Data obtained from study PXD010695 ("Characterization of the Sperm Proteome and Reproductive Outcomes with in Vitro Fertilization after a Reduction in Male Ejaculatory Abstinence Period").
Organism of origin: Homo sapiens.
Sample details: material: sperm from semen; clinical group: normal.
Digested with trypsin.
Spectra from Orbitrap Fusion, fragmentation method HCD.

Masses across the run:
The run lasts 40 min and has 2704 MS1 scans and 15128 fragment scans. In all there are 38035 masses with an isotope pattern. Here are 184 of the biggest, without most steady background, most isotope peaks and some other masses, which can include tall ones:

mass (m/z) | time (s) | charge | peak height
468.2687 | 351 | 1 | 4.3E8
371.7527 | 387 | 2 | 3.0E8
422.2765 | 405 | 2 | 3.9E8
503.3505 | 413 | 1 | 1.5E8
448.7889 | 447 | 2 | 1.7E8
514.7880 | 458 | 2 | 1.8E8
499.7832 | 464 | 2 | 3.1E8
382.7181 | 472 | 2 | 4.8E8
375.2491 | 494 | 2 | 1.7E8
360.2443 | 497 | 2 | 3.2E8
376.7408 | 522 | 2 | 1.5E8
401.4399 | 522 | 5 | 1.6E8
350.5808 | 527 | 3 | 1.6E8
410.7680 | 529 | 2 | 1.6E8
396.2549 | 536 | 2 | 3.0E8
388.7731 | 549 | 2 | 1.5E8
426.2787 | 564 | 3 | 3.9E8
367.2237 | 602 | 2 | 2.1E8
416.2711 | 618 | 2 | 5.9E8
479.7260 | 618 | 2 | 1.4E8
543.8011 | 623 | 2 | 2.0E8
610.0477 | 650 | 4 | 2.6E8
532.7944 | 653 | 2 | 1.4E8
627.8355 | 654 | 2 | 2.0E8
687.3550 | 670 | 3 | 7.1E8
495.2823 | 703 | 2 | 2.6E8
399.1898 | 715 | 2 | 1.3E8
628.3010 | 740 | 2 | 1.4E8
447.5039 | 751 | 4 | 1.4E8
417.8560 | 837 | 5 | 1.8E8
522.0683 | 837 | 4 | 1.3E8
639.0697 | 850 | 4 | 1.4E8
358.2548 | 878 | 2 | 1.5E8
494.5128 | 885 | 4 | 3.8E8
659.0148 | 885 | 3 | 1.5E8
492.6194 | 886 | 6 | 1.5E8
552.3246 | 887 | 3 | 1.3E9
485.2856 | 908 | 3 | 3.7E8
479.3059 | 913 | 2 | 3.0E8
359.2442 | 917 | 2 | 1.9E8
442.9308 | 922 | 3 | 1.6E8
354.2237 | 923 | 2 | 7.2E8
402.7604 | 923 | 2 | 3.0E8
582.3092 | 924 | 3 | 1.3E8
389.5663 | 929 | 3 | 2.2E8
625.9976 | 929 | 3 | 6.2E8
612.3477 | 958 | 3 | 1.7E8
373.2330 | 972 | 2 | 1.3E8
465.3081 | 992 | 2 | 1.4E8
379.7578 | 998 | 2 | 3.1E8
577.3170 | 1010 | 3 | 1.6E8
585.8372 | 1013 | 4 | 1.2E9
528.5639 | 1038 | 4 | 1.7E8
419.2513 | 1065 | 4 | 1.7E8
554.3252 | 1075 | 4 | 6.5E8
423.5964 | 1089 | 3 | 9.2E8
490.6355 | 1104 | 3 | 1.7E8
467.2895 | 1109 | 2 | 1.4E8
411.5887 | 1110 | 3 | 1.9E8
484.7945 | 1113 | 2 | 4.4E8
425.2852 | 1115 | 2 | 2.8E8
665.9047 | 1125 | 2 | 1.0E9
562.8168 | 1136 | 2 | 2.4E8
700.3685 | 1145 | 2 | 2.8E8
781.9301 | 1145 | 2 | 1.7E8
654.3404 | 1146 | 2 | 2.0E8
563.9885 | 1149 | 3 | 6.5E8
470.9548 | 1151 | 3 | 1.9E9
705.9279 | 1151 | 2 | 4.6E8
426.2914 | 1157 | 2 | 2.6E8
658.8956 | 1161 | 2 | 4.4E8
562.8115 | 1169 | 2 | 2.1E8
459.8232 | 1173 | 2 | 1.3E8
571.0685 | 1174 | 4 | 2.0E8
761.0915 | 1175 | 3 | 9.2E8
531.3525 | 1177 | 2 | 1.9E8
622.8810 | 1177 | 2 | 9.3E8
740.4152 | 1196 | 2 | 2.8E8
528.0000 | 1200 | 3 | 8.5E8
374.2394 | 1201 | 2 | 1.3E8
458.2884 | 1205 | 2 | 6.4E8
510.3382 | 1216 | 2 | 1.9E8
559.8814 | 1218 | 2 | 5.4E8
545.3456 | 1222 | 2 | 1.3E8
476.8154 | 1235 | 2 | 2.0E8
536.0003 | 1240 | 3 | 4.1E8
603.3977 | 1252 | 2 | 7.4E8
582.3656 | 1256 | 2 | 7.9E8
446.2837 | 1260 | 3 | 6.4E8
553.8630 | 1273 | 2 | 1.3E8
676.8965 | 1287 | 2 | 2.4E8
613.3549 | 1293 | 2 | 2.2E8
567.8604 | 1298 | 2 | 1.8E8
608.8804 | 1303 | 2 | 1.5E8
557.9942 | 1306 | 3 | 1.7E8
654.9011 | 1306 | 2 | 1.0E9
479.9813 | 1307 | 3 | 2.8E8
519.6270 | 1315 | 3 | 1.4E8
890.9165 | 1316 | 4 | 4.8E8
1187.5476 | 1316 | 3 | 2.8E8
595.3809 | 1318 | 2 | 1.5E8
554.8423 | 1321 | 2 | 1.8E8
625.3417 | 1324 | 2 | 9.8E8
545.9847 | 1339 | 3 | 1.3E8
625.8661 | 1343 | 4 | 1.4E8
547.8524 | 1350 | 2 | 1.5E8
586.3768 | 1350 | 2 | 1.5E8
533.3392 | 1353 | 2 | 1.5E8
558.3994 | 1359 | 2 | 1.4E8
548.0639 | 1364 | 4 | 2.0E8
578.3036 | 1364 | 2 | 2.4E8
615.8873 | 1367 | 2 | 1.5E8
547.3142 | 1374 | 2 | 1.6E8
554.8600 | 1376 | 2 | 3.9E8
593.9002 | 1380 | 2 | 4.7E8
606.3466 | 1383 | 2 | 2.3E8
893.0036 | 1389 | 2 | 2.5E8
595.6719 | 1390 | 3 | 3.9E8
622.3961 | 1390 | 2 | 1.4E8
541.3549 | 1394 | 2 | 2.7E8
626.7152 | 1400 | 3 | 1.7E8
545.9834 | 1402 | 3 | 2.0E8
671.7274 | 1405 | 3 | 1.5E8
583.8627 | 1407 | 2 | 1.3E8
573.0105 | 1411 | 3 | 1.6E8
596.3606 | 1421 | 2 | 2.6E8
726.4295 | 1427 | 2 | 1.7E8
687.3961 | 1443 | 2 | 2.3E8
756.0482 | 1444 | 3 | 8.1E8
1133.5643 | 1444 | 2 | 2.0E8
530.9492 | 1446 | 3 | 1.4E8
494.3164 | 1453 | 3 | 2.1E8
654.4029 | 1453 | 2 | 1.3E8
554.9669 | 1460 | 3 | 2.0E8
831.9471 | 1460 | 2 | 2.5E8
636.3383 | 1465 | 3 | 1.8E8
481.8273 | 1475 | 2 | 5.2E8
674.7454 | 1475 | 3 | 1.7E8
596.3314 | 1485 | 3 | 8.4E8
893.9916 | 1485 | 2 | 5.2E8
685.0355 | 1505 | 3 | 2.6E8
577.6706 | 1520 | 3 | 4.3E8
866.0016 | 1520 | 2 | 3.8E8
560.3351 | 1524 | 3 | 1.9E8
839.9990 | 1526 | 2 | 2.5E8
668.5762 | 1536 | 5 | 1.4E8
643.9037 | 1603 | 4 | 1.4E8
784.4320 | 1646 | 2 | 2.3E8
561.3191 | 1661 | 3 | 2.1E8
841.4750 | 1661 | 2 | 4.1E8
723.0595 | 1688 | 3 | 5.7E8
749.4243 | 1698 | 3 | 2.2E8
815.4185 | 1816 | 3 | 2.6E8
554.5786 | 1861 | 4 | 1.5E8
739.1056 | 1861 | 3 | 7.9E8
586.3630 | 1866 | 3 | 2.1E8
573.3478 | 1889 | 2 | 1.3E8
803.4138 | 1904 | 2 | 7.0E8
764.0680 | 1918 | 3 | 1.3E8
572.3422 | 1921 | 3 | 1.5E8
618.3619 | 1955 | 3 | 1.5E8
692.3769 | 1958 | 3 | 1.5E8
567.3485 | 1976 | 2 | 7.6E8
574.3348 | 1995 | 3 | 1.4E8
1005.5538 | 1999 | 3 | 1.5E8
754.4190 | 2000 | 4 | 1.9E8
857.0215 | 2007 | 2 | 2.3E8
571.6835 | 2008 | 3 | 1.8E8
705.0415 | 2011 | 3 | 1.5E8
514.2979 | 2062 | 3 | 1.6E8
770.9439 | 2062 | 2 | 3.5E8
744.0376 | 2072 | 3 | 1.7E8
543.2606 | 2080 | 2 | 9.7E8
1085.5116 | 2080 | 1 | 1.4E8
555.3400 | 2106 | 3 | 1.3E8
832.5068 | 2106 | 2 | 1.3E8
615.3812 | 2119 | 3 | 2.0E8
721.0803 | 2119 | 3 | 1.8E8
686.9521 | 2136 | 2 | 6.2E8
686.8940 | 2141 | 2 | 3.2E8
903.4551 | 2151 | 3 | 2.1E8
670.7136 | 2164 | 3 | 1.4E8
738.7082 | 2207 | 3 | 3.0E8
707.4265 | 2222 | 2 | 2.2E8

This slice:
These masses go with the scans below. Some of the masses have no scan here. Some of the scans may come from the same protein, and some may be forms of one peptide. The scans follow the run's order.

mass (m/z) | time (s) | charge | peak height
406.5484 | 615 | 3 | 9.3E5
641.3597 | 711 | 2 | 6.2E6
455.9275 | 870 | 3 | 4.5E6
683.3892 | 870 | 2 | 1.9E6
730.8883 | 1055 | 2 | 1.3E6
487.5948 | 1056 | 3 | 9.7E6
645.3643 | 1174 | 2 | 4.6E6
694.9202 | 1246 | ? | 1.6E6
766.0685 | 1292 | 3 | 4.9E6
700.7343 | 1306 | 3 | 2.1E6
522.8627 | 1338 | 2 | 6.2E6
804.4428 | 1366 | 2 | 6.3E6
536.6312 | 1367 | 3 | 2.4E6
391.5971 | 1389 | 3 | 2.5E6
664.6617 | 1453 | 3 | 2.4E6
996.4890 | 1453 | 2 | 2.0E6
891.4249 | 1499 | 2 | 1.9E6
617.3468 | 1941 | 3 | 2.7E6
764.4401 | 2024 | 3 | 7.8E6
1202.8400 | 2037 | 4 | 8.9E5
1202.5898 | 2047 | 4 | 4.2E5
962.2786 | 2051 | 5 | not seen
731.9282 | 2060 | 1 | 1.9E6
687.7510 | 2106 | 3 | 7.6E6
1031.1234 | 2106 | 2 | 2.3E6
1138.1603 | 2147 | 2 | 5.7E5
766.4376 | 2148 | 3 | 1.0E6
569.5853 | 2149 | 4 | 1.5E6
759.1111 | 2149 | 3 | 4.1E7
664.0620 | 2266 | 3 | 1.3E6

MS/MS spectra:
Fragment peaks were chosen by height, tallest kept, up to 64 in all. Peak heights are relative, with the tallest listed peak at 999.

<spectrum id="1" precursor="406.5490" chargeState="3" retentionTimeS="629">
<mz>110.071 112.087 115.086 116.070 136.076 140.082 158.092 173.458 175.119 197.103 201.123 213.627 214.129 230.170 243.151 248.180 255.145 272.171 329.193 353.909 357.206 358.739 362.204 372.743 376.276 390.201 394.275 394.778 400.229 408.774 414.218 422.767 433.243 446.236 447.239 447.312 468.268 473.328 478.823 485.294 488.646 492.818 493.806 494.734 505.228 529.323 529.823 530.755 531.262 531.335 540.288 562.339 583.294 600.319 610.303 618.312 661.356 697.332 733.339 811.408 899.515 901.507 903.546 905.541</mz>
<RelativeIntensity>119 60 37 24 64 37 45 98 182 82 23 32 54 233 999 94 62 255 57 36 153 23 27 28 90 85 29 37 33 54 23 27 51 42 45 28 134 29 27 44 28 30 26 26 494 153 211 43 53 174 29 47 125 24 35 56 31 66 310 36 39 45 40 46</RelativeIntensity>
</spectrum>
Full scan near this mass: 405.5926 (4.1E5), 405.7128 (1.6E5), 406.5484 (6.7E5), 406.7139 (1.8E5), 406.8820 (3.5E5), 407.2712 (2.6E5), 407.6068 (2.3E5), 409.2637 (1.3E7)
Assignment: (tmt)-C(cam)DLN(deam)GRPR - 0.99
Protein: Protein OS-9 (OS9, Q13438)
Explained peaks:
  243.15 y4(2+)
  505.23 b2
  733.34 b4
  272.17 y2
  230.17 cleaved tag
  175.12 y1
  357.21 y6(2+)
  468.27 y4-NH3
  583.29 y5-NH3
  390.20 b1
  255.15 y2-NH3
  112.09 imm. R-NH3
  618.31 b3
  214.13 internal-GR
  158.09 y1-NH3
  485.29 y4
  811.41 y7-NH3
  362.20 a1
  600.32 y5

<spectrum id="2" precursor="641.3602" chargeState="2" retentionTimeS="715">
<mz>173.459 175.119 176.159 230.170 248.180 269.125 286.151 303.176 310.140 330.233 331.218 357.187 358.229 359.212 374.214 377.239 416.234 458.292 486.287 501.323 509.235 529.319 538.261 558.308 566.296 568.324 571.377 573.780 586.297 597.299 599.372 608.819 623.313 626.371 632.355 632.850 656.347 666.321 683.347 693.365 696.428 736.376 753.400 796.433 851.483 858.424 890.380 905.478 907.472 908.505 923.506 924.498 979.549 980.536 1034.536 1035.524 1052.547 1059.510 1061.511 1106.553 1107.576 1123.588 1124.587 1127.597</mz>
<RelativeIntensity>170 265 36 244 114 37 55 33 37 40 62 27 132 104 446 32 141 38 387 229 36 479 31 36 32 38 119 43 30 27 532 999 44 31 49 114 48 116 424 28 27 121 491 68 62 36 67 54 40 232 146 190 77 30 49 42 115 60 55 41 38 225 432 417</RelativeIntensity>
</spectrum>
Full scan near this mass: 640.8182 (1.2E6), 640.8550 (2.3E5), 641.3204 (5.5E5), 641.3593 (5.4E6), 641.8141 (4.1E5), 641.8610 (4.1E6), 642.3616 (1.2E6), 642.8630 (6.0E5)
Assignment: (tmt)-QQIPPDAQR - 0.99
Protein: Radial spoke head protein 6 homolog A (RSPH6A, Q9H0K4)
Explained peaks:
  599.37 b3
  374.21 y3
  683.35 y6
  486.29 b2
  175.12 y1
  230.17 cleaved tag
  908.51 b6
  924.50 y8
  358.23 b1
  571.38 a3
  666.32 y6-NH3
  632.85 parent-NH3(2+)
  979.55 b7
  796.43 y7
  286.15 y2-NH3
  632.36 parent-H2O(2+)
  907.47 y8-NH3
  330.23 a1
  458.29 a2
  310.14 internal-PPD
  509.24 internal-PPDAQ
  303.18 y2
  586.30 y5
  357.19 y3-NH3
  696.43 b4
Probably co-isolated: (tmt)-EGIPPQQQR, charge 2, m/z 641.36; its peaks: b2 416.23, b3 529.32, b4 626.37, y5 656.35, y6 753.40, b6 851.48, y8 923.51

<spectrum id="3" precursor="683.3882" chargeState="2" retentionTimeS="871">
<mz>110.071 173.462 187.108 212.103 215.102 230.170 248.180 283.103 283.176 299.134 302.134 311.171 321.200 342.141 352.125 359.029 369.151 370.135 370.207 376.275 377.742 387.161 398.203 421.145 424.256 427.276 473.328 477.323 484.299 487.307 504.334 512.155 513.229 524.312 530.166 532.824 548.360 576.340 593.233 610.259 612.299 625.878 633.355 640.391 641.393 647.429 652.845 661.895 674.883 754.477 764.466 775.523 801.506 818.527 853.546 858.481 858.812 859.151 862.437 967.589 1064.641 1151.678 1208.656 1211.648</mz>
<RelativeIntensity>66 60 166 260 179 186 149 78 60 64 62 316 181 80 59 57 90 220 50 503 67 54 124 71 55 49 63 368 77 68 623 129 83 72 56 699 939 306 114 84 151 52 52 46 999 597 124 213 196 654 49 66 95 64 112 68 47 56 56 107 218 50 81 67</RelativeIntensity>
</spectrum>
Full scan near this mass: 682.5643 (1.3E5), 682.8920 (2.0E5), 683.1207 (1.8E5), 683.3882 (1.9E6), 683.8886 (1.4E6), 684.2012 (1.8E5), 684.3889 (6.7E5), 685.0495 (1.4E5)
Assignment: DVSPNVIHQK(tmt) - 0.99
Protein: Tetraspanin-16 (TSPAN16, Q9UKR8)
Explained peaks:
  641.39 y3
  532.82 y7(2+)
  754.48 y4
  504.33 y2
  376.28 y1
  311.17 internal-PNV
  576.34 y8(2+)
  212.10 internal-PN
  1064.64 y7
  230.17 cleaved tag
  215.10 b2
  187.11 a2
  612.30 b6
  398.20 internal-VSPN
  853.55 y5
  967.59 y6
  513.23 b5
  484.30 y6(2+)
  524.31 y7-NH3(2+)
  487.31 y2-NH3
  110.07 imm. H
  299.13 internal-SPN
  302.13 b3
  862.44 b8
  424.26 internal-PNVI
  625.88 y9(2+)
  1151.68 y8
  427.28 y5(2+)

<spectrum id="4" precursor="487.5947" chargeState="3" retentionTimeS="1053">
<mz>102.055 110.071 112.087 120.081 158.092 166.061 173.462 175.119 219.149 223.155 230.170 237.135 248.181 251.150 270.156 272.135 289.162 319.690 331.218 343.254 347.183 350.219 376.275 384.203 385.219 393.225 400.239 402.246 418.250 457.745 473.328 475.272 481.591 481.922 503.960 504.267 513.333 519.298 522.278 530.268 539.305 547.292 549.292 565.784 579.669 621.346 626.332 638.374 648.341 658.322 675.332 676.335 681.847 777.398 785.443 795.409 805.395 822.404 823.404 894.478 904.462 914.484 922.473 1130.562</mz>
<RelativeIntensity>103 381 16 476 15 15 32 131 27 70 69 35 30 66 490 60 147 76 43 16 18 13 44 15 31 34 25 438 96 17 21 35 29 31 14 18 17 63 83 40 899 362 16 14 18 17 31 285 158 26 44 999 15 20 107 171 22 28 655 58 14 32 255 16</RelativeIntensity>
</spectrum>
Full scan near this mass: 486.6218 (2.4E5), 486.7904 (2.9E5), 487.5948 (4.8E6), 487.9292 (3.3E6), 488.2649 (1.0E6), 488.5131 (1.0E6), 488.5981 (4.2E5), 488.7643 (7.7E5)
Assignment: (tmt)-TSEEFVHINR - 0.99
Protein: Lipopolysaccharide-responsive and beige-like anchor protein (LRBA, P50851)
Explained peaks:
  676.34 b4
  539.31 y4
  823.40 b5
  270.16 y4(2+)
  120.08 imm. F
  402.25 y3
  110.07 imm. H
  547.29 b3
  638.37 y5
  922.47 b6
  795.41 a5
  648.34 a4
  289.16 y2
  175.12 y1
  785.44 y6
  102.06 imm. E
  418.25 b2
  522.28 y4-NH3
  319.69 y5(2+)
  223.16 internal-HI-CO
  230.17 cleaved tag
  251.15 internal-HI
  519.30 a3
  272.14 y2-NH3
  894.48 a6
  331.22 b1
  530.27 b7(2+)
  237.14 internal-VH
  393.23 y6(2+)
  914.48 y7
  481.92 parent-NH3(3+)
  385.22 y3-NH3
  481.59 parent-H2O(3+)
  658.32 b4-H2O
  400.24 b2-H2O
  805.40 b5-H2O
  457.75 y7(2+)
  621.35 y5-NH3
  112.09 imm. R-NH3
  1130.56 y9
  158.09 y1-NH3
  384.20 internal-FVH
  565.78 y9(2+)
  904.46 b6-H2O
  350.22 internal-VHI

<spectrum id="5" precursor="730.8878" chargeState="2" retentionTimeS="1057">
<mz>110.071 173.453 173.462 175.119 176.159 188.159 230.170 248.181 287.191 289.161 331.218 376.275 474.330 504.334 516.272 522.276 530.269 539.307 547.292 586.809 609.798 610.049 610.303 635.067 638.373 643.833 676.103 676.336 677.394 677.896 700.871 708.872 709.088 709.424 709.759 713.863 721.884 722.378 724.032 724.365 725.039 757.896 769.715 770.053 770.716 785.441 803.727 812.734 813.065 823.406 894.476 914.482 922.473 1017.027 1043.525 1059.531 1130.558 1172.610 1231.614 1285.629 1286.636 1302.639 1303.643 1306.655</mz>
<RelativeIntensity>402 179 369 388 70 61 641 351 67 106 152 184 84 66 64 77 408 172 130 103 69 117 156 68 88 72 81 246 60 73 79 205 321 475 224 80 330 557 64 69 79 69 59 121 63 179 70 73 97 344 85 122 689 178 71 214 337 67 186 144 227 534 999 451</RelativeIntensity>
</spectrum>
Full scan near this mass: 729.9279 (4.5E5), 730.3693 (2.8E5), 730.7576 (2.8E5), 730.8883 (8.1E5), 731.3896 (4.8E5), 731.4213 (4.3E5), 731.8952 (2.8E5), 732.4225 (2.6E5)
Same neutral mass as scan 4, in a different charge state and at about the same time. The peaks in common include scan 4's b7(2+), y1, y2, y4, y5, y6, y7 and y9.
Assignment: (tmt)-TSEEFVHINR - 0.99
Protein: Lipopolysaccharide-responsive and beige-like anchor protein (LRBA, P50851)
Explained peaks:
  922.47 b6
  230.17 cleaved tag
  722.38 parent-NH3(2+)
  530.27 b7(2+)
  110.07 imm. H
  175.12 y1
  823.41 b5
  1130.56 y9
  721.88 parent-H2O(2+)
  676.34 b4
  1059.53 b7
  785.44 y6
  539.31 y4
  331.22 b1
  547.29 b3
  914.48 y7
  289.16 y2
  586.81 b8(2+)
  638.37 y5
  894.48 a6
  643.83 b9(2+)
  1043.53 y8
  1172.61 b8

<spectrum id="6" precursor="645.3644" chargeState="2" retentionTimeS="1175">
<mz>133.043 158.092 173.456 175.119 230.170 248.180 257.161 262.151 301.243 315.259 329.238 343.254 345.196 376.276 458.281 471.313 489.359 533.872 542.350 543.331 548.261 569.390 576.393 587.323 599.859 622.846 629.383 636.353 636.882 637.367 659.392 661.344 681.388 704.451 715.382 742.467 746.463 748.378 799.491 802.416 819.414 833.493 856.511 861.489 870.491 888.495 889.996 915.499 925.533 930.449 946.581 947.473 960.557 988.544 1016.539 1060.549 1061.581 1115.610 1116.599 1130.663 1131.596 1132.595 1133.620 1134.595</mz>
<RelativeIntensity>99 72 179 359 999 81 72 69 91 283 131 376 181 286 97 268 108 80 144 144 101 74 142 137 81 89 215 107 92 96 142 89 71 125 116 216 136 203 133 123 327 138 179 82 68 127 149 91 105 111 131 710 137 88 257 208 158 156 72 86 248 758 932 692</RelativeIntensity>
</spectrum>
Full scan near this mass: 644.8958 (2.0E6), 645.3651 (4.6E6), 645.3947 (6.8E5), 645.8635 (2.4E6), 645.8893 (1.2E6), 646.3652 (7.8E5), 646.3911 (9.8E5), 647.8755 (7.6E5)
Assignment: (tmt)-IQASLGGC(cam)VR - 0.99
Protein: Long-chain-fatty-acid--CoA ligase 6 (ACSL6, Q9UKU0)
Explained peaks:
  230.17 cleaved tag
  947.47 y9
  343.25 b1
  175.12 y1
  819.41 y8
  315.26 a1
  471.31 b2
  1016.54 b8
  742.47 b5
  629.38 b4
  748.38 y7
  856.51 b7
  1115.61 b9
  542.35 b3
  799.49 b6
  930.45 y9-NH3
  636.35 parent-H2O(2+)
  548.26 y5
  133.04 imm. C(cam)
  661.34 y6
  988.54 a8
  158.09 y1-NH3
  257.16 y2-NH3
Probably co-isolated: (tmt)-DIEQSIK(tmt), charge 2, m/z 645.89; its peaks: y1 376.28, b2 458.28, y2 489.36, y3 576.39, b3 587.32, y4 704.45, b4 715.38, b5 802.42, y5 833.49, b6 915.50, y6 946.58

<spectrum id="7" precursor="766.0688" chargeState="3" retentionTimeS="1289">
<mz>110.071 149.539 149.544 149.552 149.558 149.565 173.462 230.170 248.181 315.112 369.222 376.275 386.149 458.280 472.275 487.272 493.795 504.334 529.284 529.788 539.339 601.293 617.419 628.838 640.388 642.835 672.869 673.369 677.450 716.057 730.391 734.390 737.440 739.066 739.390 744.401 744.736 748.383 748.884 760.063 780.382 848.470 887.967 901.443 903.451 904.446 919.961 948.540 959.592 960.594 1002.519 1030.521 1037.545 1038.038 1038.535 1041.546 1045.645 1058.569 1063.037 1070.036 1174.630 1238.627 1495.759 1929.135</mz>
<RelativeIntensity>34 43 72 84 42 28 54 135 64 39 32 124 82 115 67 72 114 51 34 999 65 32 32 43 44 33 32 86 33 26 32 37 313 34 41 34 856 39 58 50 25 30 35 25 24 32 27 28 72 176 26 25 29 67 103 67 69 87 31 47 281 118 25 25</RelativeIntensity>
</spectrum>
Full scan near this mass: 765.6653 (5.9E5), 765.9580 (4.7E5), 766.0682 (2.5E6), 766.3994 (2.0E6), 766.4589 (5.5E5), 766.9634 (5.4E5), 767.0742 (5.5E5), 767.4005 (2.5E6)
Assignment: (tmt)-LDTLRDDPEM(ox)QPTYK(tmt) - 0.99
Protein: Radial spoke head protein 6 homolog A (RSPH6A, Q9H0K4)
Explained peaks:
  529.79 b7(2+)
  744.74 parent-CH4SO(3+)
  737.44 y4
  1174.63 y8-CH4SO
  230.17 cleaved tag
  376.28 y1
  1238.63 y8
  458.28 b2
  1058.57 b7
  1041.55 b7-NH3
  472.28 b6(2+)
  539.34 y2
  760.06 parent-H2O(3+)
  640.39 y3
  887.97 y13-CH4SO(2+)
  642.84 b9(2+)
  369.22 y4(2+)
  848.47 y5-NH3
  948.54 y6-CH4SO
  919.96 y13(2+)
  1495.76 b11-CH4SO
  780.38 b11(2+)

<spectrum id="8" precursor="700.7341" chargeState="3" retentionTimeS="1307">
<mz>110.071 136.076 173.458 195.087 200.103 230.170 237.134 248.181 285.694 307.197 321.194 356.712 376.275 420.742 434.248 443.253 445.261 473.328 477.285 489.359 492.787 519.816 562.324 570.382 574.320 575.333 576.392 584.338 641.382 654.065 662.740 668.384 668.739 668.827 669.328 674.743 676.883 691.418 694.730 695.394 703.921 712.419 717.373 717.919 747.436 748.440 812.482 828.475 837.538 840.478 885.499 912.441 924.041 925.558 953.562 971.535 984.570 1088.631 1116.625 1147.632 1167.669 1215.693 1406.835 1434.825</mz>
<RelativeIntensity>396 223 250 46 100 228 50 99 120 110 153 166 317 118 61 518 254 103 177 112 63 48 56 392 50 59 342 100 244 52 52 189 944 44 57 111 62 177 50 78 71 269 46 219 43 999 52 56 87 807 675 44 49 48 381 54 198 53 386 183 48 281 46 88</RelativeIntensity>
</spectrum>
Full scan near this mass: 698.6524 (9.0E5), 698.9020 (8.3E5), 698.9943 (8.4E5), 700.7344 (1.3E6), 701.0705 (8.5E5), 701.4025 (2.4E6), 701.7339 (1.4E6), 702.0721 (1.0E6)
Assignment: (tmt)-SQPVAQIYVHGDSLK(tmt) - 0.99
Protein: Long-chain-fatty-acid--CoA ligase 6 (ACSL6, Q9UKU0)
Explained peaks:
  748.44 y5
  840.48 b6
  885.50 y6
  443.25 y6(2+)
  110.07 imm. H
  1116.63 b8
  953.56 b7
  576.39 y3
  376.28 y1
  1215.69 b9
  712.42 b5
  445.26 b2
  641.38 b4
  230.17 cleaved tag
  136.08 imm. Y
  984.57 y7
  1147.63 y8
  691.42 y4
  489.36 y2
  200.10 internal-AQ
  695.39 b5-NH3
  492.79 y7(2+)
  676.88 b10(2+)
  434.25 y6-H2O(2+)
  828.48 y13(2+)
  1088.63 a8
  812.48 a6
  574.32 y8(2+)
  694.73 parent-H2O(3+)
  237.13 internal-VH
  195.09 internal-HG

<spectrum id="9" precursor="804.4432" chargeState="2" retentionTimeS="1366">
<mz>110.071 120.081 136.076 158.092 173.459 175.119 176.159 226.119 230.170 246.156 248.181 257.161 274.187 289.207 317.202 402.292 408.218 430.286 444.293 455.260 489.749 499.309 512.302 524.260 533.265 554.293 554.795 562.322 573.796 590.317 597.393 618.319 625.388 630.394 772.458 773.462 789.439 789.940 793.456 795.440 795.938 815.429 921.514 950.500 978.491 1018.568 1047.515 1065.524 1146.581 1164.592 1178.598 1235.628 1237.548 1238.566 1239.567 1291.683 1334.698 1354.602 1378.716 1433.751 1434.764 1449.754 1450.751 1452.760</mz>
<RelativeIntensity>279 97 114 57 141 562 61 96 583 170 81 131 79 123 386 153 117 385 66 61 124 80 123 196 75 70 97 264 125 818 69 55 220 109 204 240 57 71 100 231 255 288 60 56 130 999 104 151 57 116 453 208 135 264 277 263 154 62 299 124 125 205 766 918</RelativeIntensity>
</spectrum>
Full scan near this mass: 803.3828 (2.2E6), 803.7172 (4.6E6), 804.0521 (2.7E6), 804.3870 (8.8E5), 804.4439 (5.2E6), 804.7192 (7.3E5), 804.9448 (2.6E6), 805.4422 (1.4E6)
Assignment: (tmt)-SLC(cam)PQYSVAVVR - 0.99
Protein: Radial spoke head protein 6 homolog A (RSPH6A, Q9H0K4)
Explained peaks:
  1018.57 y9
  590.32 b3
  230.17 cleaved tag
  175.12 y1
  1178.60 y10
  317.20 b1
  430.29 b2
  815.43 b5
  562.32 a3
  1291.68 y11
  795.94 parent-H2O(2+) iso1
  795.44 parent-H2O(2+)
  1235.63 b9
  1334.70 b10
  402.29 a2
  1065.52 b7
  257.16 y2-NH3
  978.49 b6
  289.21 a1
  1164.59 b8
  136.08 imm. Y
  630.39 y6
  1047.52 b7-H2O
  793.46 y7
  226.12 internal-PQ
  274.19 y2
  444.29 y4
  921.51 y8
  158.09 y1-NH3
  1146.58 b8-H2O
  950.50 a6

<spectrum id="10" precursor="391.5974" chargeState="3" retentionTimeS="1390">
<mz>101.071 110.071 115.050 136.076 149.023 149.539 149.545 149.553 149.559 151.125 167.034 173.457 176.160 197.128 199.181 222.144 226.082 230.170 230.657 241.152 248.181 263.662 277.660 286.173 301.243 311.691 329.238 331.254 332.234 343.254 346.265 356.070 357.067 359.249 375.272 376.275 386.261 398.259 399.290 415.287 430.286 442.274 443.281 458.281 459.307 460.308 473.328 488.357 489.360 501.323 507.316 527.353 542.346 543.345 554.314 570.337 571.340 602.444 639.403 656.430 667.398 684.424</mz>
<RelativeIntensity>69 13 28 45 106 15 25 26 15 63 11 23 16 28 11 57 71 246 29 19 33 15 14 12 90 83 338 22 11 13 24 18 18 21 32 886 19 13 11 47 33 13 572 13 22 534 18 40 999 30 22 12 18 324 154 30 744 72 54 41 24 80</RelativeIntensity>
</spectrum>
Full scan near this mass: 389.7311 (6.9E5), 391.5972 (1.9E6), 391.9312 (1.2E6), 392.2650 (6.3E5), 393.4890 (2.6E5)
Assignment: (tmt)-QAAAIIK(tmt) - 0.75
Protein: Microsomal triglyceride transfer protein large subunit (MTTP, P55157), if the peptide is right
Explained peaks:
  489.36 y2
  376.28 y1
  571.34 b4
  543.35 a4
  230.17 cleaved tag
  554.31 b4-NH3
  684.42 b5
  602.44 y3
  101.07 imm. Q
  656.43 a5
  667.40 b5-NH3
  359.25 y1-NH3

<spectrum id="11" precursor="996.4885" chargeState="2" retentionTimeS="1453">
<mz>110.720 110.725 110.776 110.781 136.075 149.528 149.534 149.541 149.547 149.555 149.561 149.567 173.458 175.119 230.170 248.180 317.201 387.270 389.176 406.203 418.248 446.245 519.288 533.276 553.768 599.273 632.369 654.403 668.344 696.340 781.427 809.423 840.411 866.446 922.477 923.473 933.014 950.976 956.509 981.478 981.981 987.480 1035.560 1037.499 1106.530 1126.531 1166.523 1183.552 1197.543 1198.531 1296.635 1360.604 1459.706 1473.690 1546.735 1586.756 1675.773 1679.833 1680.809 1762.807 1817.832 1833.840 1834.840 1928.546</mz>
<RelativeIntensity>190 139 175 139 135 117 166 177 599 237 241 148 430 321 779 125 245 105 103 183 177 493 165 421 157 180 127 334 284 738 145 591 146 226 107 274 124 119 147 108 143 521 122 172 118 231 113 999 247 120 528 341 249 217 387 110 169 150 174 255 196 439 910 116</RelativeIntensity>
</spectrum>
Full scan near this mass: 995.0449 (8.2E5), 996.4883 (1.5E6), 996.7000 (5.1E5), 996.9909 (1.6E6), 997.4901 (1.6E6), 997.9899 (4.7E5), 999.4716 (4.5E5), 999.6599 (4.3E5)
Assignment: (tmt)-SESYIGGNC(cam)YILSGSR - 0.99
Protein: Lipopolysaccharide-responsive and beige-like anchor protein (LRBA, P50851)
Explained peaks:
  1183.55 y11
  230.17 cleaved tag
  696.34 b4
  809.42 b5
  1296.64 y12
  987.48 parent-H2O(2+)
  446.25 b2
  533.28 b3
  1546.74 y14
  1360.60 b10
  175.12 y1
  668.34 a4
  923.47 b7
  1459.71 y13
  1197.54 b9
  317.20 b1
  1126.53 y10
  866.45 b6
  1473.69 b11
  406.20 y4
  418.25 a2
  1675.77 y15
  519.29 y5
  781.43 a5
  136.08 imm. Y
  632.37 y6
  1166.52 y11-NH3
  389.18 y4-NH3

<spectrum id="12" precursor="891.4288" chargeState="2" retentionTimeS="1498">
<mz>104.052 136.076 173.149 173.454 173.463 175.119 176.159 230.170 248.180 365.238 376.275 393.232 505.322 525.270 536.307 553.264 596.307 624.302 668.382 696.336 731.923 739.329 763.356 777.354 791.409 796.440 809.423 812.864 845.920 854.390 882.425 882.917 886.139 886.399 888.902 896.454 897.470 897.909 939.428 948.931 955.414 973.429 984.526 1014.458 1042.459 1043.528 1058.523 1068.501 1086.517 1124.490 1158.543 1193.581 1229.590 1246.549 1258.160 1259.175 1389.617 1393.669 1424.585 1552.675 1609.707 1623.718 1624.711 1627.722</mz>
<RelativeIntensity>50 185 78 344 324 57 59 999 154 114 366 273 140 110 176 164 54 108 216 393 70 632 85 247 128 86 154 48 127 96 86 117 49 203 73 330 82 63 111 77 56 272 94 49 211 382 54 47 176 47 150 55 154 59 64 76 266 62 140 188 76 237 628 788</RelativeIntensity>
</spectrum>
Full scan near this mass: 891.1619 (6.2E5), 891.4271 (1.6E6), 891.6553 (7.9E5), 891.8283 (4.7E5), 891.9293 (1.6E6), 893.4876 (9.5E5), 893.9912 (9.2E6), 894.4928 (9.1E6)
Assignment: (tmt)-YC(cam)ADFSIC(cam)C(cam)K(tmt) - 0.99
Protein: Beta-defensin 131A (DEFB131A, P59861) (or a close relative)
Explained peaks:
  230.17 cleaved tag
  739.33 b4
  696.34 y3
  1043.53 y6
  376.28 y1
  896.45 y5
  393.23 b1
  973.43 b6
  1389.62 y9
  886.40 b5
  136.08 imm. Y
  1086.52 b7
  536.31 y2
  553.26 b2
  1229.59 y8
  809.42 y4
  1158.54 y7
  791.41 y4-H2O
  882.92 parent-NH3(2+)
  365.24 a1
  525.27 a2
  624.30 b3
  882.43 parent-H2O(2+)
  1246.55 b8
  955.41 b6-H2O
  1058.52 a7
  596.31 a3
  1068.50 b7-H2O

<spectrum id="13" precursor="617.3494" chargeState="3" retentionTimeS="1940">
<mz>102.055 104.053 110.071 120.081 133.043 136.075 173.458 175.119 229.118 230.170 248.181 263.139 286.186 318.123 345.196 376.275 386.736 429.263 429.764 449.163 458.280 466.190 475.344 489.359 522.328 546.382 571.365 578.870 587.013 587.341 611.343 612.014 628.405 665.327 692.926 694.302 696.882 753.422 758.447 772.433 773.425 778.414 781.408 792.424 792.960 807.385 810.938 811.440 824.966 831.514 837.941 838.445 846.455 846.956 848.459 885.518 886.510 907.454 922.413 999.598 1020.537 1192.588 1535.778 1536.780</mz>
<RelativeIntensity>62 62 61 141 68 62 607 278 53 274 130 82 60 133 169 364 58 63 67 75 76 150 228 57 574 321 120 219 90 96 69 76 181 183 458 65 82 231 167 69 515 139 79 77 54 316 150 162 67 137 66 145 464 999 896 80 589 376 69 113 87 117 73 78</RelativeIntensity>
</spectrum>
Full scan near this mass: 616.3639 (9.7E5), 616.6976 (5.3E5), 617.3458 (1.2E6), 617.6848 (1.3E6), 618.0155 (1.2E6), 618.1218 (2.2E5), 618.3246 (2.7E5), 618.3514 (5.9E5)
Assignment: (tmt)-DILK(tmt)DLVEMC(cam)R - 0.99
Protein: Vacuolar protein sorting-associated protein 35 (VPS35, Q96QK1)
Explained peaks:
  522.33 b5(2+)
  692.93 b8(2+)
  807.39 y6
  175.12 y1
  230.17 cleaved tag
  753.42 y10(2+)
  578.87 b6(2+)
  628.41 b7(2+)
  345.20 b1
  758.45 b9(2+)
  466.19 y3
  318.12 y2-NH3
  571.37 b3
  696.88 y9(2+)
  458.28 b2
  449.16 y3-NH3
  922.41 y7
  611.34 parent-H2O(3+)
  133.04 imm. C(cam)
  694.30 y5
  104.05 imm. M
  102.06 imm. E

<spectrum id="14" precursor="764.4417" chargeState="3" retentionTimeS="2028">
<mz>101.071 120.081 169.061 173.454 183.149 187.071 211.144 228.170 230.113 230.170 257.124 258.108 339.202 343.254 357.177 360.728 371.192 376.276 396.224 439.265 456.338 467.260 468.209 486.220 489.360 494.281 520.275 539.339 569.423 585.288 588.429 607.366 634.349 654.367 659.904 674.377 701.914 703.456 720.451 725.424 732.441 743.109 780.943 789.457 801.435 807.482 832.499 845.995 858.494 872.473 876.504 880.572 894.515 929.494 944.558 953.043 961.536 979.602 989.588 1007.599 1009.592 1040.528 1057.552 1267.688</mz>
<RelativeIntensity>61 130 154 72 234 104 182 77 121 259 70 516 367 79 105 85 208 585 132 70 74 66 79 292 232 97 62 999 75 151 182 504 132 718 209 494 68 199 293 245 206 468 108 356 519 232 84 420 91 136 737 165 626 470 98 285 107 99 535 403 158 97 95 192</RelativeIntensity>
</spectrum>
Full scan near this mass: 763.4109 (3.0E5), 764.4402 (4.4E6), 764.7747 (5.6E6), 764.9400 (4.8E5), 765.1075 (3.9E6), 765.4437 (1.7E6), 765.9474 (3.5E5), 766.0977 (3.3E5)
Assignment: (tmt)-LIILM(ox)DPFEEALK(tmt)ER - 0.55 or (tmt)-LAFDITYTLEYSRLK(tmt) - 0.15
The fragments do not clearly separate these candidates.
Protein: Long-chain-fatty-acid--CoA ligase 6 (ACSL6, Q9UKU0), if the peptide is right
Explained peaks for the first candidate:
  674.38 y9(2+)
  743.11 parent-CH4SO(3+)
  230.17 cleaved tag
  880.57 b6-CH4SO
  120.08 imm. F
  343.25 b1
  569.42 b3
  456.34 b2

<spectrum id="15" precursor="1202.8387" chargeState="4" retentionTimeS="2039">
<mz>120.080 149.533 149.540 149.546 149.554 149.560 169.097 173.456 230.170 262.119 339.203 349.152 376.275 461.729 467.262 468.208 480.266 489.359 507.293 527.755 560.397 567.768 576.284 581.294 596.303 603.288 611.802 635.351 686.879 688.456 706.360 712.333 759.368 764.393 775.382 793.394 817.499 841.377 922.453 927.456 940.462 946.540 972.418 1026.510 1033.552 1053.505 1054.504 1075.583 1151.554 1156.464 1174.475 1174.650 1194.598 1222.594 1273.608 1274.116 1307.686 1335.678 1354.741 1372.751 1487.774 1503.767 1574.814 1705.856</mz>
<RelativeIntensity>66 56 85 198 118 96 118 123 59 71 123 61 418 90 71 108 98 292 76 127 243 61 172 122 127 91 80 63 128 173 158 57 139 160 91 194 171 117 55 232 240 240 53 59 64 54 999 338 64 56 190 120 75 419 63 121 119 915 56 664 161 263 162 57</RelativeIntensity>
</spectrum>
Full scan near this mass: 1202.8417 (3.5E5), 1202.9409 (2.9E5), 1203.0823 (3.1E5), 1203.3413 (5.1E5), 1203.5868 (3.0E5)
Assignment: (tmt)-YSPESFNPALPAPIQQEYPSGPEIMEMSDPTVEEEQALK(tmt) via the M+1 peak - 0.60 or (tmt)-YSPESFNPALPAPIQQ(deam)EYPSGPEIMEMSDPTVEEEQALK(tmt) - 0.20 or (tmt)-YSPESFNPALPAPIQ(deam)QEYPSGPEIMEMSDPTVEEEQALK(tmt) - 0.20
The 1 Da shift has two readings: isotope or deamidation.
Protein: Radial spoke head protein 6 homolog A (RSPH6A, Q9H0K4)
Explained peaks for the first candidate:
  1054.50 b7
  1335.68 b10
  1372.75 y10
  1222.59 b9
  376.28 y1
  1075.58 y7
  489.36 y2
  1503.77 b12
  560.40 y3
  946.54 y6
  940.46 b6
  793.39 b5
  688.46 y4
  817.50 y5
  1574.81 y12
  1487.77 y11
  706.36 b4
  759.37 internal-PIQQEY
  686.88 y10(2+)
  596.30 internal-PIQQE
  339.20 internal-PIQ
  581.29 internal-PSGPEI
  1274.12 y21(2+) iso1
  1174.65 y8
  1307.69 a10
  169.10 internal-PA
  468.21 internal-PSGPE
  480.27 b2
  775.38 b5-H2O
  507.29 internal-PAPIQ
  1194.60 a9
  467.26 internal-PIQQ
  262.12 internal-FN
  120.08 imm. F
  1151.55 b8
  635.35 internal-PAPIQQ
  1273.61 y21(2+)
  349.15 internal-SFN
  230.17 cleaved tag
  1026.51 a7
  1705.86 y13
  1354.74 y10-H2O
  922.45 b6-H2O

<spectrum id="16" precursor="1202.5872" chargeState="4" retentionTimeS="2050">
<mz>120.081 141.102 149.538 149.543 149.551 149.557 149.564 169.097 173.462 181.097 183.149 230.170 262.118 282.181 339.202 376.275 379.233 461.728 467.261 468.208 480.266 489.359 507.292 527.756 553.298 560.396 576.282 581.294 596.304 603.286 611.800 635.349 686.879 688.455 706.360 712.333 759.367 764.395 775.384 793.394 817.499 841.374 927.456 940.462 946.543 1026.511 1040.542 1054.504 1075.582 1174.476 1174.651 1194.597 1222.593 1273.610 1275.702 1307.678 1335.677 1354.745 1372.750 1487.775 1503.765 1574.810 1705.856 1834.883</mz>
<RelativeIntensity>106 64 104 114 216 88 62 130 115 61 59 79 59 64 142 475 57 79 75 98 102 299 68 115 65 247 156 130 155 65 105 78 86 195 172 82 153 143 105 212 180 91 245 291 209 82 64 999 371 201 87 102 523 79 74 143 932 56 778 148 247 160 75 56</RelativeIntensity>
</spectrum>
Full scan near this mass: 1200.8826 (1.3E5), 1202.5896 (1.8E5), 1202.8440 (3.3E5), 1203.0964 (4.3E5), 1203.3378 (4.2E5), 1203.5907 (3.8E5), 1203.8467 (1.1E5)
Assignment: (tmt)-YSPESFNPALPAPIQQEYPSGPEIMEMSDPTVEEEQALK(tmt) - 0.99
Protein: Radial spoke head protein 6 homolog A (RSPH6A, Q9H0K4)
Explained peaks:
  1054.50 b7
  1335.68 b10
  1372.75 y10
  1222.59 b9
  376.28 y1
  1075.58 y7
  489.36 y2
  940.46 b6
  1503.77 b12
  560.40 y3
  793.39 b5
  946.54 y6
  688.46 y4
  817.50 y5
  706.36 b4
  1574.81 y12
  596.30 internal-PIQQE
  759.37 internal-PIQQEY
  1487.78 y11
  1307.68 a10
  339.20 internal-PIQ
  169.10 internal-PA
  581.29 internal-PSGPEI
  120.08 imm. F
  775.38 b5-H2O
  1194.60 a9
  480.27 b2
  468.21 internal-PSGPE
  1174.65 y8
  686.88 y10(2+)
  1026.51 a7
  230.17 cleaved tag
  1273.61 y21(2+)
  635.35 internal-PAPIQQ
  1705.86 y13
  467.26 internal-PIQQ
  1275.70 y9
  507.29 internal-PAPIQ
  141.10 internal-PA-CO
  282.18 internal-PAL
  262.12 internal-FN
  379.23 internal-PALP
  1354.75 y10-H2O
  1834.88 y14

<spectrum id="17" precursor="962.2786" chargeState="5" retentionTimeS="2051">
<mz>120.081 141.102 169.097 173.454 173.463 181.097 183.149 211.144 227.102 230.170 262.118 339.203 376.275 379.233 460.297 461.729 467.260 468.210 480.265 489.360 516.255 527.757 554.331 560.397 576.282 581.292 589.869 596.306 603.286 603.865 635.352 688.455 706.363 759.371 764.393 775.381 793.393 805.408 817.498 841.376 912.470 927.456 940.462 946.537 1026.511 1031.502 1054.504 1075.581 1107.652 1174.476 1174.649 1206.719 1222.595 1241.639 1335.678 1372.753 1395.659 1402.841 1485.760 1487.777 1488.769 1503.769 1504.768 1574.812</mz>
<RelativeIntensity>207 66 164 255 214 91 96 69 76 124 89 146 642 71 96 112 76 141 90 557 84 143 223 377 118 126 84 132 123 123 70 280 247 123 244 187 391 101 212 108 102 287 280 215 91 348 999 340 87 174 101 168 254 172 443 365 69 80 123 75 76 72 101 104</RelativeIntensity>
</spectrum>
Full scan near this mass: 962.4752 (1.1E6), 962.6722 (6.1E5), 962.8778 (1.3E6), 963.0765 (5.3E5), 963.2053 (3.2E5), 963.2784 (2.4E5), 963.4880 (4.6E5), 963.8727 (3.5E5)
Same neutral mass as scan 16, at another charge and at about the same time. The peaks in common include scan 16's y4, y5, y6, y7, y8, y10, y11 and y12.
Assignment: (tmt)-YSPESFNPALPAPIQQEYPSGPEIMEMSDPTVEEEQALK(tmt) - 0.99
Protein: Radial spoke head protein 6 homolog A (RSPH6A, Q9H0K4)
Explained peaks:
  1054.50 b7
  376.28 y1
  489.36 y2
  1335.68 b10
  793.39 b5
  560.40 y3
  1372.75 y10
  1031.50 y16-NH3(2+)
  1075.58 y7
  940.46 b6
  688.46 y4
  1222.60 b9
  706.36 b4
  946.54 y6
  817.50 y5
  120.08 imm. F
  775.38 b5-H2O
  169.10 internal-PA
  339.20 internal-PIQ
  468.21 internal-PSGPE
  596.31 internal-PIQQE
  581.29 internal-PSGPEI
  230.17 cleaved tag
  1485.76 b12-H2O
  759.37 internal-PIQQEY
  1574.81 y12
  912.47 a6
  1504.77 b12 iso1
  1174.65 y8
  183.15 internal-LP-CO
  1026.51 a7
  480.27 b2
  262.12 internal-FN
  1488.77 y11 iso1
  227.10 internal-PE
  467.26 internal-PIQQ
  1487.78 y11
  1503.77 b12
  379.23 internal-PALP
  635.35 internal-PAPIQQ
  211.14 internal-LP
  141.10 internal-PA-CO
Probably co-isolated: (tmt)-AVVHGILMGVPVPFPIPEPDGC(cam)K(tmt), charge 3, m/z 963.21; its peaks: y5 805.41, b9 1107.65, b10 1206.72, y9 1241.64, b12 1402.84

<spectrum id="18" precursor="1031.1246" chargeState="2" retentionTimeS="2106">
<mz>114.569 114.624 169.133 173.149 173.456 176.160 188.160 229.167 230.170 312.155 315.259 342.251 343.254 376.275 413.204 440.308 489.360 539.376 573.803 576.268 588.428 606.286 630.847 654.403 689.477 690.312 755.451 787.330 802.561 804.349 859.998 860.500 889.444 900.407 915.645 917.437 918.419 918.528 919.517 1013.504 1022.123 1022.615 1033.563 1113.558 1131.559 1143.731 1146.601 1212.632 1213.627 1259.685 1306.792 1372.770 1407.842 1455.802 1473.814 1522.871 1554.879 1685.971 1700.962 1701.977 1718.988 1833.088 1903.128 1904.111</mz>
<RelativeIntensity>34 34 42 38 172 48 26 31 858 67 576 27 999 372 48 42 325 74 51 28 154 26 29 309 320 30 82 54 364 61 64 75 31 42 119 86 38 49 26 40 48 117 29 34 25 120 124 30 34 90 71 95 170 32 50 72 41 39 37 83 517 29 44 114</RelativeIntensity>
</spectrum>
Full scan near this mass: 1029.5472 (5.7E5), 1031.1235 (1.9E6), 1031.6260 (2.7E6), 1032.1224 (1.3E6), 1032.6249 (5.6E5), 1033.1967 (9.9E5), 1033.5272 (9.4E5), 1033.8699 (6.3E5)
Assignment: (tmt)-IPVDTYNNILTVLK(tmt) - 0.99
Protein: Vacuolar protein sorting-associated protein 35 (VPS35, Q96QK1)
Explained peaks:
  343.25 b1
  230.17 cleaved tag
  315.26 a1
  1718.99 y13
  376.28 y1
  802.56 y5
  489.36 y2
  689.48 y4
  654.40 b4
  1407.84 y10
  588.43 y3
  1146.60 b8
  1143.73 y8
  915.65 y6
  1022.62 parent-NH3(2+)
  1372.77 b10
  1259.69 b9
  1701.98 y13-NH3
  755.45 b5
  860.50 y13(2+) iso1
  539.38 b3
  1522.87 y11
  1306.79 y9
  312.16 internal-PVD
  860.00 y13(2+)
  1473.81 b11
  1022.12 parent-H2O(2+)
  413.20 internal-PVDT
  440.31 b2
  1554.88 b12-H2O
  1685.97 b13
  1455.80 b11-H2O
  690.31 internal-PVDTYN
  576.27 internal-PVDTY

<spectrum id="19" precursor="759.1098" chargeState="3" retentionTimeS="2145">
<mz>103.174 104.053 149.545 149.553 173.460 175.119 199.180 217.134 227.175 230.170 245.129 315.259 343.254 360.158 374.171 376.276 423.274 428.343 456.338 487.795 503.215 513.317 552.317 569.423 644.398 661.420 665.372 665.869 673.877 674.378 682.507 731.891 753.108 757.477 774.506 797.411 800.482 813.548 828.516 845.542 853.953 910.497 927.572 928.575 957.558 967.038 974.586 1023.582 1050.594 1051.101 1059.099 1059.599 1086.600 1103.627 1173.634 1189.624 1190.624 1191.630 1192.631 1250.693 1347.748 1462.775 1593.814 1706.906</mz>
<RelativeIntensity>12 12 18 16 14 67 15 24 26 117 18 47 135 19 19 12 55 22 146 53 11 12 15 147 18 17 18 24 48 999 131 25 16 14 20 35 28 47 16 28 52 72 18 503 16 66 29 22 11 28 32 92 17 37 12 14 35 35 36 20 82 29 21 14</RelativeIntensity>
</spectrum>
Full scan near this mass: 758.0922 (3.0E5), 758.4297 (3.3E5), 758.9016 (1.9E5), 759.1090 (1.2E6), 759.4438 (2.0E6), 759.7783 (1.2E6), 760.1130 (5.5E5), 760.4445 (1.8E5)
Assignment: (tmt)-LIILMDPFEEALK(tmt)ER - 0.99
Protein: Long-chain-fatty-acid--CoA ligase 6 (ACSL6, Q9UKU0)
Explained peaks:
  674.38 y9(2+)
  928.58 b6
  569.42 b3
  456.34 b2
  343.25 b1
  682.51 b4
  230.17 cleaved tag
  1347.75 y9
  910.50 y13(2+)
  175.12 y1
  967.04 y14(2+)
  423.27 y5(2+)
  487.80 y6(2+)
  853.95 y12(2+)
  813.55 b5
  315.26 a1
  1103.63 y7
  797.41 y11(2+)
  1462.78 y10
  974.59 y6
  1051.10 b14(2+)
  845.54 y5
  227.18 internal-II
  731.89 y10(2+)
  217.13 internal-PF-CO
  665.87 y9-NH3(2+)
  428.34 a2
  1593.81 y11
  774.51 y4
  1250.69 y8
  374.17 internal-PFE
  360.16 internal-LMD
  644.40 y3-NH3
  665.37 y9-H2O(2+)
  245.13 internal-PF
  661.42 y3
  1086.60 y7-NH3
  753.11 parent-H2O(3+)
  828.52 y5-NH3
  957.56 y6-NH3
  199.18 internal-II-CO
  552.32 y7(2+)
  1706.91 y12
  757.48 y4-NH3
  104.05 imm. M
  503.22 internal-PFEE

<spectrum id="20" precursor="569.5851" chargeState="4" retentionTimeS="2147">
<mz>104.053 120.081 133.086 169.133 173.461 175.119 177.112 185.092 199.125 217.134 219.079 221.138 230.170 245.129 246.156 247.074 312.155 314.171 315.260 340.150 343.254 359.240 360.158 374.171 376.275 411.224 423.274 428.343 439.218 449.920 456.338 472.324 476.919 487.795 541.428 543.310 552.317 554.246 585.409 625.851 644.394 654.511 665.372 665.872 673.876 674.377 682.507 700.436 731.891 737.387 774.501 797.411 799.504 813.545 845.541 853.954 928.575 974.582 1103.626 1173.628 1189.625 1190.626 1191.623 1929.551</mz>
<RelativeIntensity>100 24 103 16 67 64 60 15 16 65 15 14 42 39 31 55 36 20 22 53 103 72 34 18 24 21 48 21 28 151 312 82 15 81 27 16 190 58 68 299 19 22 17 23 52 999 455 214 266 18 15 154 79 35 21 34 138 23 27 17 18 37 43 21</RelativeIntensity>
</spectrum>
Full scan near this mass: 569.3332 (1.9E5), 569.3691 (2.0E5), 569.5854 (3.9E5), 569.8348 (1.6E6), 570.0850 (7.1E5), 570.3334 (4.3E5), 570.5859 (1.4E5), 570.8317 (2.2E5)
Same neutral mass as scan 19, in a different charge state and at about the same time. Shared peaks include that scan's y6, y6(2+), y7, y7(2+), y9(2+), y10(2+), y11(2+) and y12(2+).
Assignment: (tmt)-LIILMDPFEEALK(tmt)ER - 0.99
Protein: Long-chain-fatty-acid--CoA ligase 6 (ACSL6, Q9UKU0)
Explained peaks:
  674.38 y9(2+)
  682.51 b4
  456.34 b2
  625.85 y8(2+)
  731.89 y10(2+)
  552.32 y7(2+)
  797.41 y11(2+)
  449.92 y9(3+)
  928.58 b6
  343.25 b1
  104.05 imm. M
  487.80 y6(2+)
  217.13 internal-PF-CO
  175.12 y1
  247.07 internal-MD
  423.27 y5(2+)
  230.17 cleaved tag
  245.13 internal-PF
  813.55 b5
  853.95 y12(2+)
  360.16 internal-LMD
  541.43 a3
  1103.63 y7
  120.08 imm. F
  665.87 y9-H2O(2+) iso1
  974.58 y6
  654.51 a4
  315.26 a1
  428.34 a2
  845.54 y5
  314.17 internal-EAL
  644.39 y3-NH3
  374.17 internal-PFE
  665.37 y9-H2O(2+)
  543.31 y7-H2O(2+)
  219.08 internal-MD-CO
  774.50 y4

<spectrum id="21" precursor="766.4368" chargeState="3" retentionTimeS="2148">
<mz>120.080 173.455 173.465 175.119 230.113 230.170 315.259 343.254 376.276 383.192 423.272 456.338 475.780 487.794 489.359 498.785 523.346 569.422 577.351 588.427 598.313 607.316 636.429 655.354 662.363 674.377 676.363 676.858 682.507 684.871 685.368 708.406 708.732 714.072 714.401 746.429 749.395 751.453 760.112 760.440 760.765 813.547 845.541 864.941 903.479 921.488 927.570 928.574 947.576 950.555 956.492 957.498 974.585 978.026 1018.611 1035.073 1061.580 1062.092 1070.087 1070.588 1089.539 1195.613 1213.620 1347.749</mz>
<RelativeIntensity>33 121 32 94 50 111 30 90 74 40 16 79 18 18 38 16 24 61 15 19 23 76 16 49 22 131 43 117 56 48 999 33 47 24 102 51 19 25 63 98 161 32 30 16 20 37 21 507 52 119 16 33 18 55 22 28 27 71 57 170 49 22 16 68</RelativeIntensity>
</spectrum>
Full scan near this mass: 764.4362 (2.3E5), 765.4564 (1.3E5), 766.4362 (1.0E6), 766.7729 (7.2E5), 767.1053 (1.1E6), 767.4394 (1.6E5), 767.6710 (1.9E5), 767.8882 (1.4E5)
Compared with scan 20, the neutral mass is about 21.98 Da heavier. Recurring here: scan 20's b4, b5, y1, y5, y5(2+), y6, y6(2+) and y9(2+). Shifted by that mass, divided by the ion's charge: that scan's b6 to 950.56, y12(2+) to 864.94.
Assignment: (tmt)-LIILMDPFEEALK(tmt)ER plus a sodium ion in place of a proton (+21.982 Da), site not determined - 0.90
Protein: Long-chain-fatty-acid--CoA ligase 6 (ACSL6, Q9UKU0)
Explained peaks:
  760.77 parent-NH3(3+)
  674.38 y9(2+)
  950.56 b6
  230.17 cleaved tag
  760.44 parent-H2O(3+)
  175.12 y1
  343.25 b1
  456.34 b2
  1062.09 b14(2+)
  1347.75 y9
  569.42 b3
  682.51 b4
  978.03 y14(2+)
  921.49 y13(2+)
  120.08 imm. F
  813.55 b5
  315.26 a1
  845.54 y5
  974.59 y6
  487.79 y6(2+)
  423.27 y5(2+)
  864.94 y12(2+)

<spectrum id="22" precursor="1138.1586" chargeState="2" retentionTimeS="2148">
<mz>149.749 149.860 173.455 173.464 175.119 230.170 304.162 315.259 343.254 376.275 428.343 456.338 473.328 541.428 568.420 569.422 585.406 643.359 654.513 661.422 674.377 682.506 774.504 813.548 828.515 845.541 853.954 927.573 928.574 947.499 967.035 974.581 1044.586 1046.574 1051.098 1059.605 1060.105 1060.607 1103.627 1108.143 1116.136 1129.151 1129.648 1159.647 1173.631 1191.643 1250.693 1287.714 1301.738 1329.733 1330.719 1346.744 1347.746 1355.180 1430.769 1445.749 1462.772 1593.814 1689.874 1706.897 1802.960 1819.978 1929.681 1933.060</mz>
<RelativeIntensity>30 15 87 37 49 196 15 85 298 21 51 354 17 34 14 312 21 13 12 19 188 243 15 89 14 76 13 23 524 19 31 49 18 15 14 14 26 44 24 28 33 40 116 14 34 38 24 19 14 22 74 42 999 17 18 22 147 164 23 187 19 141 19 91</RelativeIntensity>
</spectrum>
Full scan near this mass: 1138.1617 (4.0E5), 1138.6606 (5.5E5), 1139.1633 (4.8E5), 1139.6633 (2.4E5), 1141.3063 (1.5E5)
The same neutral mass as scan 19, at another charge and at about the same time. Shared peaks include scan 19's y8, y9, y9(2+), y10, y11, y12, y12(2+) and y14(2+).
Assignment: (tmt)-LIILMDPFEEALK(tmt)ER - 0.99
Protein: Long-chain-fatty-acid--CoA ligase 6 (ACSL6, Q9UKU0)
Explained peaks:
  1347.75 y9
  928.57 b6
  456.34 b2
  569.42 b3
  343.25 b1
  682.51 b4
  230.17 cleaved tag
  674.38 y9(2+)
  1706.90 y12
  1593.81 y11
  1462.77 y10
  1819.98 y13
  1129.65 parent-NH3(2+)
  1933.06 y14
  813.55 b5
  315.26 a1
  845.54 y5
  1330.72 y9-NH3
  428.34 a2
  175.12 y1
  974.58 y6
  1129.15 parent-H2O(2+)
  541.43 a3
  967.04 y14(2+)
  1250.69 y8
  1103.63 y7
  1689.87 y12-NH3
  1329.73 y9-H2O
  1445.75 y10-NH3
  661.42 y3
  1802.96 y13-NH3
  1430.77 b10
  774.50 y4
  304.16 y2
  1301.74 b9
  828.52 y5-NH3
  1051.10 b14(2+)
  853.95 y12(2+)
  654.51 a4

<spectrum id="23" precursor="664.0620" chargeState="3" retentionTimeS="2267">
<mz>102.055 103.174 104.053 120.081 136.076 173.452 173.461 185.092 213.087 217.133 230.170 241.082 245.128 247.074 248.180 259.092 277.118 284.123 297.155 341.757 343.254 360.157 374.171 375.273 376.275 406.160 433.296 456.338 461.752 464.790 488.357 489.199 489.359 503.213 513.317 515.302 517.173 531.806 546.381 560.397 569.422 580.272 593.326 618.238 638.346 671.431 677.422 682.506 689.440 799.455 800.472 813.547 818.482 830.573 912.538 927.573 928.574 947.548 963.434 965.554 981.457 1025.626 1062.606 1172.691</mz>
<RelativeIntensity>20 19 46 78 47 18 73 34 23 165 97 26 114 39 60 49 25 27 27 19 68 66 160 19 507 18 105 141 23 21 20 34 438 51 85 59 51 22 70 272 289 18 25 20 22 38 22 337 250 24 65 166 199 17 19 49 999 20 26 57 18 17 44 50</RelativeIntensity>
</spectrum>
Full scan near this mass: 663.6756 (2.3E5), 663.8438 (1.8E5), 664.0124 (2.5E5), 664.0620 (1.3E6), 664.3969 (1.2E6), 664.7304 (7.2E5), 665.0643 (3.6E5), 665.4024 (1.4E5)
Compared with scan 22, the neutral mass is about 285.14 Da lighter. Shared peaks include that scan's b1, b2, b3, b4, b5 and b6. Moved by the same mass: that scan's y3 to 376.28 (y1 here), y4 to 489.36 (y2 here), y5 to 560.40 (y3 here), y6 to 689.44 (y4 here), y7 to 818.48 (y5 here).
Assignment: (tmt)-LIILMDPFEEALK(tmt) - 0.99
Protein: Long-chain-fatty-acid--CoA ligase 6 (ACSL6, Q9UKU0)
Explained peaks:
  928.57 b6
  376.28 y1
  489.36 y2
  682.51 b4
  569.42 b3
  560.40 y3
  689.44 y4
  818.48 y5
  813.55 b5
  217.13 internal-PF-CO
  374.17 internal-PFE
  456.34 b2
  245.13 internal-PF
  230.17 cleaved tag
  120.08 imm. F
  343.25 b1
  360.16 internal-LMD
  800.47 y5-H2O
  965.55 y6
  503.21 internal-PFEE
  1172.69 b8
  259.09 internal-EE
  104.05 imm. M
  1062.61 y7
  247.07 internal-MD
  671.43 y4-H2O
  185.09 internal-DP-CO
  489.20 internal-DPFE
  241.08 internal-EE-H2O
  277.12 internal-FE
  213.09 internal-DP
  531.81 y7(2+)
  947.55 y6-H2O
  102.06 imm. E
  406.16 internal-FEE
  1025.63 b7

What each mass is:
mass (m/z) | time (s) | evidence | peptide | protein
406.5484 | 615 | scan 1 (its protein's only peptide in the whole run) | (tmt)-C(cam)DLN(deam)GRPR | OS9 (rests on one peptide)
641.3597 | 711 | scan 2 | (tmt)-QQIPPDAQR | RSPH6A
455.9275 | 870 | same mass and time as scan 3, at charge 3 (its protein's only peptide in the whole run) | DVSPNVIHQK(tmt) | TSPAN16 (rests on one peptide)
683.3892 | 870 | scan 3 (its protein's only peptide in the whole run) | DVSPNVIHQK(tmt) | TSPAN16 (rests on one peptide)
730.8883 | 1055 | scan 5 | (tmt)-TSEEFVHINR | LRBA
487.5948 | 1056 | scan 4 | (tmt)-TSEEFVHINR | LRBA
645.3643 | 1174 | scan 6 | (tmt)-IQASLGGC(cam)VR | ACSL6
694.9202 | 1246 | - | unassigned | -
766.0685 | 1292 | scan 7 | (tmt)-LDTLRDDPEM(ox)QPTYK(tmt) | RSPH6A
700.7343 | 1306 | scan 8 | (tmt)-SQPVAQIYVHGDSLK(tmt) | ACSL6
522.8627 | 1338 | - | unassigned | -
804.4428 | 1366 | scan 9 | (tmt)-SLC(cam)PQYSVAVVR | RSPH6A
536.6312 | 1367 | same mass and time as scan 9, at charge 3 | (tmt)-SLC(cam)PQYSVAVVR | RSPH6A
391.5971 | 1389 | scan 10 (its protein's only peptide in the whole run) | (tmt)-QAAAIIK(tmt) (uncertain) | MTTP, if the peptide is right (rests on one peptide)
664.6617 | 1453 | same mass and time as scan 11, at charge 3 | (tmt)-SESYIGGNC(cam)YILSGSR | LRBA
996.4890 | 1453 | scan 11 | (tmt)-SESYIGGNC(cam)YILSGSR | LRBA
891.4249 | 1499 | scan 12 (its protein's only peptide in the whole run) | (tmt)-YC(cam)ADFSIC(cam)C(cam)K(tmt) | DEFB131A (or a close relative) (rests on one peptide)
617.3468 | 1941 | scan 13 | (tmt)-DILK(tmt)DLVEMC(cam)R | VPS35
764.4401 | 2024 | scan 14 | (tmt)-LIILM(ox)DPFEEALK(tmt)ER (uncertain) | ACSL6, if the peptide is right
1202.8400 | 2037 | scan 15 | (tmt)-YSPESFNPALPAPIQQEYPSGPEIMEMSDPTVEEEQALK(tmt) via the M+1 peak (uncertain) | RSPH6A
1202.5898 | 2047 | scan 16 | (tmt)-YSPESFNPALPAPIQQEYPSGPEIMEMSDPTVEEEQALK(tmt) | RSPH6A
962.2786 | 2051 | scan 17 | (tmt)-YSPESFNPALPAPIQQEYPSGPEIMEMSDPTVEEEQALK(tmt) | RSPH6A
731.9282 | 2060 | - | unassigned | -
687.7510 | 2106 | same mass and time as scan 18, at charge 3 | (tmt)-IPVDTYNNILTVLK(tmt) | VPS35
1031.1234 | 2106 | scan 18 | (tmt)-IPVDTYNNILTVLK(tmt) | VPS35
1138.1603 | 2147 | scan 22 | (tmt)-LIILMDPFEEALK(tmt)ER | ACSL6
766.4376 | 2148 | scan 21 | (tmt)-LIILMDPFEEALK(tmt)ER plus a sodium ion in place of a proton (+21.982 Da), site not determined | ACSL6
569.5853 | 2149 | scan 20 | (tmt)-LIILMDPFEEALK(tmt)ER | ACSL6
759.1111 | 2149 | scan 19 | (tmt)-LIILMDPFEEALK(tmt)ER | ACSL6
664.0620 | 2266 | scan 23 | (tmt)-LIILMDPFEEALK(tmt) | ACSL6

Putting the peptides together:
- Scans 2, 7, 9, 15, 16 and 17: 4 peptides of Radial spoke head protein 6 homolog A (RSPH6A, Q9H0K4). These scans cover residues 44-52, 256-270, 614-625 and 652-690 of its 717 residues.
- Scans 4, 5 and 11: 2 peptides of Lipopolysaccharide-responsive and beige-like anchor protein (LRBA, P50851). These scans cover residues 2399-2408 and 2647-2662 of its 2863 residues.
- Scans 6, 8, 19, 20, 21, 22 and 23: 4 peptides of Long-chain-fatty-acid--CoA ligase 6 (ACSL6, Q9UKU0). These scans cover residues 223-237, 420-429 and 580-594 of its 697 residues. Scan 14 may belong here too.
- Scans 13 and 18: 2 peptides of Vacuolar protein sorting-associated protein 35 (VPS35, Q96QK1). These scans cover residues 128-138 and 404-417 of its 796 residues.